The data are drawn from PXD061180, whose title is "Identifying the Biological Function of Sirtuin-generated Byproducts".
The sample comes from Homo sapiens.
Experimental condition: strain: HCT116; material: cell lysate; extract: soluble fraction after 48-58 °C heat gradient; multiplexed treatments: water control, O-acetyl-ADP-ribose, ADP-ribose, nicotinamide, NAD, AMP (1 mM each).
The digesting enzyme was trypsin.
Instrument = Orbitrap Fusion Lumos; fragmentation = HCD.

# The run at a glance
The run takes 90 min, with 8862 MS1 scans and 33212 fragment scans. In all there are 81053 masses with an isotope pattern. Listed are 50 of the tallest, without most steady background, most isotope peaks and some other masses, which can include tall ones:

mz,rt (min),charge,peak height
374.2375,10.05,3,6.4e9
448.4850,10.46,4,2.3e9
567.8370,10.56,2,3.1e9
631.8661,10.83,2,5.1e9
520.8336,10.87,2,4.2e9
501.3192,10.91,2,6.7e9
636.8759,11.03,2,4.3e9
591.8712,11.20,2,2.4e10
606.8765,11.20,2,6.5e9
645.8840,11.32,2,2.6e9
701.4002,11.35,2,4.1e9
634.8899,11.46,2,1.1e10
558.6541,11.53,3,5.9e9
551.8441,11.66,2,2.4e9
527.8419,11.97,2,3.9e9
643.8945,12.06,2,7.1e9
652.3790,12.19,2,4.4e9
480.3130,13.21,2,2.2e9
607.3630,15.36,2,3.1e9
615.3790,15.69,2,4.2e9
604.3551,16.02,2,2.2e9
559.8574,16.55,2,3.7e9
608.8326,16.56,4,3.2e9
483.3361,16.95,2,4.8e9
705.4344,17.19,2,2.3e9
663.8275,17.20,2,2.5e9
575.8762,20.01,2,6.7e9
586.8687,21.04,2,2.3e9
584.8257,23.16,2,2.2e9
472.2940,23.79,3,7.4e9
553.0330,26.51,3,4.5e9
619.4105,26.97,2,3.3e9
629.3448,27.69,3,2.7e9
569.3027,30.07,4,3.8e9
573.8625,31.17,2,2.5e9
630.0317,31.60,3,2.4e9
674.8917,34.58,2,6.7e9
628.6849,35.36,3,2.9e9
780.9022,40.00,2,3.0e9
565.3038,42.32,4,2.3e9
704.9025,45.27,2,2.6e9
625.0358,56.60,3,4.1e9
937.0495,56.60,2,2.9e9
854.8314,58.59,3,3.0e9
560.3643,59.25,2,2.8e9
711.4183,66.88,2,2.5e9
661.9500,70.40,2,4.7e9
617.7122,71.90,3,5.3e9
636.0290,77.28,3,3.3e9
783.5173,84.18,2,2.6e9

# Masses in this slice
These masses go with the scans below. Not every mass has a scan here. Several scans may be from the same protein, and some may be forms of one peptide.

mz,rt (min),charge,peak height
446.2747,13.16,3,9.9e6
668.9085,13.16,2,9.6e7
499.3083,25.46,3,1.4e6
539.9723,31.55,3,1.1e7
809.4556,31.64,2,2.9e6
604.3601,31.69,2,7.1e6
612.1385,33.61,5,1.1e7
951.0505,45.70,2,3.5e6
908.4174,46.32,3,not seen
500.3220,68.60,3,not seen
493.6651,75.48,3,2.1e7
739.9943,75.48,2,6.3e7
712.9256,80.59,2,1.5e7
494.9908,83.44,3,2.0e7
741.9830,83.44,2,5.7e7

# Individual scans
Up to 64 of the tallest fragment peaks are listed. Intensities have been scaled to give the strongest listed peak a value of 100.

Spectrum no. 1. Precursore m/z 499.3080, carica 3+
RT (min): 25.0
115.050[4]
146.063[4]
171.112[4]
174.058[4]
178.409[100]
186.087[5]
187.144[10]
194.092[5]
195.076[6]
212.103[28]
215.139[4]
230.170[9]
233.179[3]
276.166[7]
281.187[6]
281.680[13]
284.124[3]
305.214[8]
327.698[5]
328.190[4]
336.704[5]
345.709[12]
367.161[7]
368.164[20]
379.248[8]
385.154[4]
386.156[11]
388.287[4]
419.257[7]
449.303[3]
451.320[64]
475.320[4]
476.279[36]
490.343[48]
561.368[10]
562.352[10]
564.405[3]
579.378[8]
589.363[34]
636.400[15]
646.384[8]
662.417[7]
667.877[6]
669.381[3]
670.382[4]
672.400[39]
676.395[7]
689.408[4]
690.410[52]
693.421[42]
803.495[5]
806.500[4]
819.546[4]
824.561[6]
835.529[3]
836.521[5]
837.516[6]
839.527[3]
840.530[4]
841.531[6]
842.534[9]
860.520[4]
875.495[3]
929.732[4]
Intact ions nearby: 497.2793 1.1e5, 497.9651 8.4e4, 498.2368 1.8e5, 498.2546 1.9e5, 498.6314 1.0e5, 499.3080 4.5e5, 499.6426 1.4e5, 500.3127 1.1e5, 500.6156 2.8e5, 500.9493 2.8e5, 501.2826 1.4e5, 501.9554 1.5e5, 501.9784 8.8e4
Explained peaks: [(451.320, "y1"), (690.410, "b4"), (693.421, "y4"), (672.400, "b4-H2O"), (476.279, "b2"), (589.363, "b3"), (636.400, "y3"), (281.680, "y2-NH3 2+"), (561.368, "a3"), (187.144, "int(LT-CO)"), (562.352, "y2-NH3"), (579.378, "y2"), (305.214, "tag ion"), (419.257, "b1"), (676.395, "y4-NH3"), (662.417, "a4"), (803.495, "b5"), (186.087, "int(GQ)"), (860.520, "b6"), (215.139, "int(LT)"), (115.050, "int(GG)"), (171.112, "int(GL)"), (806.500, "y5")]
Best hit: (tmtpro)-NGLTLGGQK(tmtpro), firm
Protein: Profilin-1 (PFN1, P07737)

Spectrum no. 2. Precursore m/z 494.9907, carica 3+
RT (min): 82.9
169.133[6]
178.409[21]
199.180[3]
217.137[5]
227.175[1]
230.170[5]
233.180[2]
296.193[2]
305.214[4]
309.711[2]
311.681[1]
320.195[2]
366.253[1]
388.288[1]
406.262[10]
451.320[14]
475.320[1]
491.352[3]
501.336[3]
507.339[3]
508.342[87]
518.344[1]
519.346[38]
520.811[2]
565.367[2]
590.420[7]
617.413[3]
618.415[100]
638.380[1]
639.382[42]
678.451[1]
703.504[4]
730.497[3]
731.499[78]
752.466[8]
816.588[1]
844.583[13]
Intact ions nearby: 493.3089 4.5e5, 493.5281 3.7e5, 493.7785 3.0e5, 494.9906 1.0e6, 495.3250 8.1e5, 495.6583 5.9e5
Explained peaks: [(618.415, "b3"), (508.342, "y2"), (731.499, "b4"), (639.382, "y3"), (519.346, "b2"), (451.320, "y1"), (844.583, "b5"), (406.262, "b1"), (752.466, "y4"), (590.420, "a3"), (703.504, "a4"), (305.214, "tag ion"), (501.336, "b2-H2O"), (199.180, "int(LL-CO)"), (491.352, "a2"), (320.195, "y3 2+"), (311.681, "y3-NH3 2+"), (816.588, "a5"), (227.175, "int(LL)")]
Best hit: (tmtpro)-TLVLLMGK(tmtpro), firm
Protein: Profilin-1 (PFN1, P07737)

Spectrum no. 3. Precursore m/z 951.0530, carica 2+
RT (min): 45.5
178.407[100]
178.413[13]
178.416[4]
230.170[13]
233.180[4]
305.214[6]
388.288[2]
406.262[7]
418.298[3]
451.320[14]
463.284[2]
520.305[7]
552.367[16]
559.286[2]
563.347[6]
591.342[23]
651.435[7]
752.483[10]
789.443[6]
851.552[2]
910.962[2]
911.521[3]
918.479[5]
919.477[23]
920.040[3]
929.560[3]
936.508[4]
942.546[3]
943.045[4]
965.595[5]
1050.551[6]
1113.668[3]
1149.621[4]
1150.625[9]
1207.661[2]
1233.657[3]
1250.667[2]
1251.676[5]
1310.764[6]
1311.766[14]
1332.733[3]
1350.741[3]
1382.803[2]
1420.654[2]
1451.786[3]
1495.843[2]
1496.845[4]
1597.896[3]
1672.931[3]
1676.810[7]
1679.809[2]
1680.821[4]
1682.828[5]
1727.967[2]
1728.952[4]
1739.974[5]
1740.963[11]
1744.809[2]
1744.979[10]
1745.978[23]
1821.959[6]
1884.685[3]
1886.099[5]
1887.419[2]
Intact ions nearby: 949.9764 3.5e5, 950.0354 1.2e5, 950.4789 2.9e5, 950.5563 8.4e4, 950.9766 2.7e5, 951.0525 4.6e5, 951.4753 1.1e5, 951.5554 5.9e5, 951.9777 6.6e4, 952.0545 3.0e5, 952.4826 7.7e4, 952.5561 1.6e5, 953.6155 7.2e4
Explained peaks: [(591.342, "b4"), (552.367, "y2"), (451.320, "y1"), (752.483, "y4"), (406.262, "b1"), (520.305, "b3"), (651.435, "y3"), (1050.551, "b8"), (563.347, "a4"), (1310.764, "y9"), (305.214, "tag ion"), (789.443, "b6"), (965.595, "y6"), (943.045, "precursor-NH3 2+ isotope"), (936.508, "b7"), (1149.621, "b9"), (942.546, "precursor-NH3 2+"), (559.286, "int(PTFNV)"), (1250.667, "b10"), (851.552, "y5"), (1495.843, "y12"), (463.284, "b2")]
Best hit: (tmtpro)-TGGAPTFNVTVTK(tmtpro), firm
Protein: Profilin-1 (PFN1, P07737)

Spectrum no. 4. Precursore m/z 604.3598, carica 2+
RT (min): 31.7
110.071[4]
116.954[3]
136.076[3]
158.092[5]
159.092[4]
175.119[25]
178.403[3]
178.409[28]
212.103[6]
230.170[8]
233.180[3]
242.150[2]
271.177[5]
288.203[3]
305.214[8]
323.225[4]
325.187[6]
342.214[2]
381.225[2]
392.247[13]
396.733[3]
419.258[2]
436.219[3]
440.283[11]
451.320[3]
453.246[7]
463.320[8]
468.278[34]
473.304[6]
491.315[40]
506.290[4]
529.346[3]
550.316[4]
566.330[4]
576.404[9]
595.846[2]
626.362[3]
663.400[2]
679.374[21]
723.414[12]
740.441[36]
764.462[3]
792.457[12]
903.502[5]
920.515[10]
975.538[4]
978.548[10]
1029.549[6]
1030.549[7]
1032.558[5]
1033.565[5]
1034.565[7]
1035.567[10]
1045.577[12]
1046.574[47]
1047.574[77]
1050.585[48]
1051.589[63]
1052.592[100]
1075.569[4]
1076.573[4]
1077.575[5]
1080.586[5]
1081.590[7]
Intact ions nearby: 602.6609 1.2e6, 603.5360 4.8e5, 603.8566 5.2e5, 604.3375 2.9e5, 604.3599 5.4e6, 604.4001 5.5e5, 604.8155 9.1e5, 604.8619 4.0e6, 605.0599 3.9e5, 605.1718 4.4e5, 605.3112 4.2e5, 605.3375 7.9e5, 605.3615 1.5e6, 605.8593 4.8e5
Explained peaks: [(740.441, "y6"), (468.278, "b1"), (175.119, "y1"), (679.374, "b3"), (723.414, "y6-NH3"), (792.457, "b4"), (440.283, "a1"), (920.515, "b5"), (305.214, "tag ion"), (453.246, "int(PNLQ)"), (325.187, "int(PNL)"), (271.177, "y2-NH3"), (158.092, "y1-NH3"), (566.330, "int(PNLQL)"), (764.462, "a4"), (288.203, "y2"), (136.076, "imm. Y"), (626.362, "y5-NH3"), (529.346, "y4"), (595.846, "precursor-NH3 2+")]
Best hit: (tmtpro)-YPNLQLR, firm
Protein: Pumilio homolog 1 (PUM1, Q14671)

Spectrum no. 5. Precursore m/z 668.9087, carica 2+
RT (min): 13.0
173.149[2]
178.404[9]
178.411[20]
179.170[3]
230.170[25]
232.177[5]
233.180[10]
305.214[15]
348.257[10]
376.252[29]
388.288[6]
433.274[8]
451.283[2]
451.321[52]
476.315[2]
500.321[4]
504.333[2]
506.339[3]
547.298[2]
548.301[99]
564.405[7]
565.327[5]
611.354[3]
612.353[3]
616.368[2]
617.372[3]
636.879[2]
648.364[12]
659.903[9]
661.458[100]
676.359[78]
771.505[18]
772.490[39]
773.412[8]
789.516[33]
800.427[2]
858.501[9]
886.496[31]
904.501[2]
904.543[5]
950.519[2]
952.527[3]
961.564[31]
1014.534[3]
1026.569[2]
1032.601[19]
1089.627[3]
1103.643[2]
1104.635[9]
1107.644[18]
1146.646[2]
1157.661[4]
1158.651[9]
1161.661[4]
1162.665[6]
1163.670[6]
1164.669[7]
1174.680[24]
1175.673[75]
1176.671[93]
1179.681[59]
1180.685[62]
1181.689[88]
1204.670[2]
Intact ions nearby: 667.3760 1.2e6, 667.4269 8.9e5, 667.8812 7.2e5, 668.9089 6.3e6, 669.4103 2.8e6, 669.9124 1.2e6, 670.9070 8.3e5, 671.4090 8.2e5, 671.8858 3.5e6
Explained peaks: [(661.458, "y3"), (548.301, "b3"), (676.359, "b4"), (451.321, "y1"), (772.490, "y4-NH3"), (789.516, "y4"), (886.496, "b6"), (961.564, "y6"), (376.252, "b1"), (771.505, "y4-H2O"), (305.214, "tag ion"), (648.364, "a4"), (348.257, "a1"), (858.501, "a6"), (659.903, "precursor-H2O 2+"), (773.412, "b5"), (433.274, "b2"), (564.405, "y2"), (904.543, "y5")]
Best hit: (tmtpro)-AGDQPLK(tmtpro), firm
Protein: Diphthine methyltransferase (DPH7, Q9BTV6)

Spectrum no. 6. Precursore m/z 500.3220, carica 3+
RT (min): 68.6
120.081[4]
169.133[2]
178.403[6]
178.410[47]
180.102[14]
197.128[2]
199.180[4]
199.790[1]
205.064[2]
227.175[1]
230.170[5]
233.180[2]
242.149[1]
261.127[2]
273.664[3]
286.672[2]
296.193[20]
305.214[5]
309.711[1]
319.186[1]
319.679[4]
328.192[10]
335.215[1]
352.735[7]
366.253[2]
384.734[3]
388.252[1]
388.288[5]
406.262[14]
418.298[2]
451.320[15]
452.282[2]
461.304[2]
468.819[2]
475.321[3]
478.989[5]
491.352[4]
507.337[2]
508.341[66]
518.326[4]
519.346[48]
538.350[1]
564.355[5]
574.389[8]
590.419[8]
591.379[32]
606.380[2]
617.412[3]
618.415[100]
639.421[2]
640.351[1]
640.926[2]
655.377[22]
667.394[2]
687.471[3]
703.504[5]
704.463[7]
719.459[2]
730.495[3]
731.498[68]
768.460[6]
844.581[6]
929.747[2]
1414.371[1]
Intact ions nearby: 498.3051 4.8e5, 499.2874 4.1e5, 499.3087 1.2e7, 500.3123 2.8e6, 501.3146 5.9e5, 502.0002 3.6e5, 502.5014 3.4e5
Relative to scan 2, the neutral mass is about 15.99 Da heavier. Recurring here: scan 2's b1, b2, b3, b4, b5, y1 and y2. Shifted by that mass, divided by the ion's charge: that scan's y3 to 655.377, y3 2+ to 328.192, y4 to 768.460.
Explained peaks: [(618.415, "b3"), (731.498, "b4"), (508.341, "y2"), (519.346, "b2"), (591.379, "y3-CH4SO"), (655.377, "y3"), (296.193, "y3-CH4SO 2+"), (451.320, "y1"), (406.262, "b1"), (328.192, "y3 2+"), (590.419, "a3"), (704.463, "y4-CH4SO"), (352.735, "y4-CH4SO 2+"), (844.581, "b5"), (768.460, "y4"), (703.504, "a4"), (305.214, "tag ion"), (478.989, "precursor-CH4SO 3+"), (319.679, "y3-NH3 2+"), (491.352, "a2"), (199.180, "int(LL-CO)"), (384.734, "y4 2+"), (205.064, "int(M(ox)G)"), (261.127, "int(LM(ox))"), (227.175, "int(LL)")]
Best hit: (tmtpro)-TLVLLM(ox)GK(tmtpro), firm
Protein: Profilin-1 (PFN1, P07737)

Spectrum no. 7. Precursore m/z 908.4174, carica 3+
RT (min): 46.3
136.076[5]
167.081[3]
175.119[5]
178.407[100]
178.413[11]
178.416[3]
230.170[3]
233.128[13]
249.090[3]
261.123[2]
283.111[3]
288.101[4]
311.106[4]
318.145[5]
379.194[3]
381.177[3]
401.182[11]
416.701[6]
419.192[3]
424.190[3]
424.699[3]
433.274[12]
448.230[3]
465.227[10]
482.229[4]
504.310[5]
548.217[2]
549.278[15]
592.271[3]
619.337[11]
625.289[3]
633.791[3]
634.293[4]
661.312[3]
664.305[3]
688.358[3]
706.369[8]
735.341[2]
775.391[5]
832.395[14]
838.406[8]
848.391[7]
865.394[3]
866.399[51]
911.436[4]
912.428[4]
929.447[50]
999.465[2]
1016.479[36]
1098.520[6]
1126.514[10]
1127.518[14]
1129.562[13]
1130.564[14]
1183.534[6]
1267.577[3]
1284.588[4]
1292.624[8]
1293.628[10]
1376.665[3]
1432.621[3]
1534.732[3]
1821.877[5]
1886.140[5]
Explained peaks: [(866.399, "b5"), (929.447, "y8"), (1016.479, "y9"), (549.278, "y4"), (1130.564, "y10 isotope"), (1127.518, "b7 isotope"), (832.395, "y7"), (1129.562, "y10"), (233.128, "int(PY-CO)"), (433.274, "b1"), (619.337, "b3"), (1126.514, "b7"), (1293.628, "y11 isotope"), (465.227, "y8 2+"), (706.369, "b4"), (838.406, "a5"), (1292.624, "y11"), (848.391, "b5-H2O"), (416.701, "y7 2+"), (1183.534, "b8"), (1098.520, "a7"), (504.310, "b2"), (175.119, "y1"), (136.076, "imm. Y"), (318.145, "int(PYG)"), (1284.588, "b9"), (311.106, "int(M(ox)Y)"), (911.436, "y8-H2O"), (912.428, "y8-NH3"), (283.111, "int(M(ox)Y-CO)"), (419.192, "int(PYGT)"), (664.305, "y5"), (448.230, "y3"), (381.177, "int(PPAD)"), (688.358, "b4-H2O"), (424.190, "int(M(ox)YL)"), (249.090, "int(TM(ox))"), (261.123, "int(PY)"), (735.341, "y6")]
Best hit: (tmtpro)-QADSC(cam)PYGTM(ox)YLSPPADTSWR, firm
Protein: CREB-regulated transcription coactivator 1 (CRTC1, Q6UUV9)

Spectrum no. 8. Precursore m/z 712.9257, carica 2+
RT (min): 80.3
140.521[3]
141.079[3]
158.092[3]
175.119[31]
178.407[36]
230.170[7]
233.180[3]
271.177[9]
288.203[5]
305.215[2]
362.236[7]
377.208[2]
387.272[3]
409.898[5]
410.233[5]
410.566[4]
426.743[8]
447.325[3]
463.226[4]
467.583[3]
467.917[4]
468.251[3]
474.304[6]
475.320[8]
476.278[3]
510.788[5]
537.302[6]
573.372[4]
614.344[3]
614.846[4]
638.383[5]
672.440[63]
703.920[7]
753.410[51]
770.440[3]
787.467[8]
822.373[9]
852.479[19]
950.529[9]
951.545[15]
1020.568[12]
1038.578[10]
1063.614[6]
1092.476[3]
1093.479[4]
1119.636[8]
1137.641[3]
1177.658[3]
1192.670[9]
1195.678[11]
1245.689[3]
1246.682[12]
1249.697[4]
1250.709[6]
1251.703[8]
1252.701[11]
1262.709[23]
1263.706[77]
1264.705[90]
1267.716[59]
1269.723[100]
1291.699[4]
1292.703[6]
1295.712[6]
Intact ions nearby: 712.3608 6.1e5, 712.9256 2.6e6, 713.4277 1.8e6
Explained peaks: [(672.440, "y6"), (753.410, "b4"), (175.119, "y1"), (852.479, "b5"), (951.545, "b6"), (1020.568, "b7-H2O"), (1038.578, "b7"), (271.177, "y2-NH3"), (950.529, "y8"), (475.320, "b2"), (1119.636, "b8-H2O"), (787.467, "y7"), (362.236, "b1"), (703.920, "precursor-H2O 2+"), (1063.614, "y9"), (474.304, "y4"), (638.383, "b3"), (288.203, "y2"), (573.372, "y5"), (158.092, "y1-NH3"), (447.325, "a2"), (770.440, "y7-NH3"), (387.272, "y3"), (1137.641, "b8"), (305.215, "tag ion")]
Best hit: (tmtpro)-GLYDVVSVLR, firm
Protein: ICOS ligand (ICOSLG, O75144)

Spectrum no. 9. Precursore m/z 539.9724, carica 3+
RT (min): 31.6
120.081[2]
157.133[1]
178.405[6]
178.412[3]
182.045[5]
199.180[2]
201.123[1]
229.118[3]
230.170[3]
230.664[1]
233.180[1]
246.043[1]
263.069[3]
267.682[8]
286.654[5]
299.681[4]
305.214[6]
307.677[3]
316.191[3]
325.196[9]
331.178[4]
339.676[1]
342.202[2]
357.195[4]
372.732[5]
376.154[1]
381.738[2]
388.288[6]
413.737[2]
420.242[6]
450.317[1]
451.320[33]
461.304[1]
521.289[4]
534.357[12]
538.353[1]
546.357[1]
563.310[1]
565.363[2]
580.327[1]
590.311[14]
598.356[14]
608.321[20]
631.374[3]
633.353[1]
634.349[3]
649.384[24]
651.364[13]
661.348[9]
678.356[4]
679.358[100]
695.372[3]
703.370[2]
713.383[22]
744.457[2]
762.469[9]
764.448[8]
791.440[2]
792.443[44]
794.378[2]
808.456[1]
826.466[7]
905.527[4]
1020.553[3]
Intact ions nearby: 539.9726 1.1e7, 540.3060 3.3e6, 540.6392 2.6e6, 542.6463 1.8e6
Explained peaks: [(679.358, "b4"), (792.443, "b5"), (451.320, "y1"), (649.384, "y3-CH4SO"), (713.383, "y3"), (608.321, "b3"), (590.311, "b3-H2O"), (598.356, "y2"), (651.364, "a4"), (534.357, "y2-CH4SO"), (762.469, "y4-CH4SO"), (661.348, "b4-H2O"), (325.196, "y3-CH4SO 2+"), (267.682, "y2-CH4SO 2+"), (764.448, "a5"), (826.466, "y4"), (420.242, "b1"), (305.214, "tag ion"), (299.681, "y2 2+"), (357.195, "y3 2+"), (521.289, "b2"), (905.527, "b6"), (695.372, "y3-H2O"), (263.069, "int(DM(ox))"), (229.118, "int(LD)"), (1020.553, "b7"), (381.738, "y4-CH4SO 2+"), (413.737, "y4 2+"), (342.202, "int(ILD)"), (201.123, "int(LD-CO)"), (580.327, "a3"), (376.154, "int(LDM(ox))"), (808.456, "y4-H2O")]
Best hit: (tmtpro)-DTSAILDM(ox)K(tmtpro), firm
Protein: Diphthine methyltransferase (DPH7, Q9BTV6)

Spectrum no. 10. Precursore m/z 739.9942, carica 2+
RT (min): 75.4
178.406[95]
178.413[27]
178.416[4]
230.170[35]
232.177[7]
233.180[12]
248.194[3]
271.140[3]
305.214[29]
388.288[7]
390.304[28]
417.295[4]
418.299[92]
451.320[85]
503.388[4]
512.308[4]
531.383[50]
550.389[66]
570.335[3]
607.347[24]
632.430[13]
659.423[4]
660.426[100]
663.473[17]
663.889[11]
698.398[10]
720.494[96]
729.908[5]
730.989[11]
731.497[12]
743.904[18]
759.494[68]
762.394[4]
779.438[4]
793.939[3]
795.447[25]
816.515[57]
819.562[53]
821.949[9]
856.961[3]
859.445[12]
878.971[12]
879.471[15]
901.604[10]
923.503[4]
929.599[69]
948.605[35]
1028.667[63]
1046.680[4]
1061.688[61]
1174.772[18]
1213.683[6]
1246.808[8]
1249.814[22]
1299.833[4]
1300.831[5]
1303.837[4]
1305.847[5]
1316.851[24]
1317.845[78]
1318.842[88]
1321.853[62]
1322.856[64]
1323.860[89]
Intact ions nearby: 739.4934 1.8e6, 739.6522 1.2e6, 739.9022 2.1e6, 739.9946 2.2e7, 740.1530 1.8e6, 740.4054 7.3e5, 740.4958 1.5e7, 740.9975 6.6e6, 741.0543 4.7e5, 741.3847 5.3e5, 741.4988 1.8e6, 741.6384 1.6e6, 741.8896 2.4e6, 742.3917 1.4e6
Explained peaks: [(660.426, "b3"), (720.494, "y4"), (418.299, "b1"), (451.320, "y1"), (929.599, "b6"), (759.494, "b4"), (550.389, "y2"), (1028.667, "b7"), (1061.688, "y7"), (816.515, "b5"), (819.562, "y5"), (531.383, "b2"), (948.605, "y6"), (305.214, "tag ion"), (390.304, "a1"), (663.473, "y3"), (632.430, "a3"), (731.497, "a4"), (730.989, "precursor-H2O 2+"), (901.604, "a6"), (503.388, "a2")]
Best hit: (tmtpro)-LLEVGIVK(tmtpro), firm
Protein: Eukaryotic translation initiation factor 1b (EIF1B, O60739)

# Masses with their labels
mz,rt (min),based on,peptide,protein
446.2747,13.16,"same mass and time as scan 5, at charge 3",(tmtpro)-AGDQPLK(tmtpro),DPH7
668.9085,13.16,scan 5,(tmtpro)-AGDQPLK(tmtpro),DPH7
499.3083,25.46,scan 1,(tmtpro)-NGLTLGGQK(tmtpro),PFN1
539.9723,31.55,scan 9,(tmtpro)-DTSAILDM(ox)K(tmtpro),DPH7
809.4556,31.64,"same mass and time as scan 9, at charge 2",(tmtpro)-DTSAILDM(ox)K(tmtpro),DPH7
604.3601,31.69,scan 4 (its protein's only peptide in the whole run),(tmtpro)-YPNLQLR,PUM1 (rests on one peptide)
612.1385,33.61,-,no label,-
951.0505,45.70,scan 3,(tmtpro)-TGGAPTFNVTVTK(tmtpro),PFN1
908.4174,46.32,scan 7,(tmtpro)-QADSC(cam)PYGTM(ox)YLSPPADTSWR,CRTC1
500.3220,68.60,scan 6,(tmtpro)-TLVLLM(ox)GK(tmtpro),PFN1
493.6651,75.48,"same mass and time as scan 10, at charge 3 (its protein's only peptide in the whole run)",(tmtpro)-LLEVGIVK(tmtpro),EIF1B (rests on one peptide)
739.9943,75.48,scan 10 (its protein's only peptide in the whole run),(tmtpro)-LLEVGIVK(tmtpro),EIF1B (rests on one peptide)
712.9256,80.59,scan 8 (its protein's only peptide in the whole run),(tmtpro)-GLYDVVSVLR,ICOSLG (rests on one peptide)
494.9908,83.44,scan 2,(tmtpro)-TLVLLMGK(tmtpro),PFN1
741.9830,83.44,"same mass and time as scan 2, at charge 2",(tmtpro)-TLVLLMGK(tmtpro),PFN1

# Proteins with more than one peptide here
- Scans 1, 2, 3 and 6: 3 peptides of Profilin-1 (PFN1, P07737). These scans cover residues 62-70, 93-105 and 109-116 of its 140 residues.
- Scans 5 and 9: 2 peptides of Diphthine methyltransferase (DPH7, Q9BTV6). These scans cover residues 87-95 and 157-163 of its 452 residues.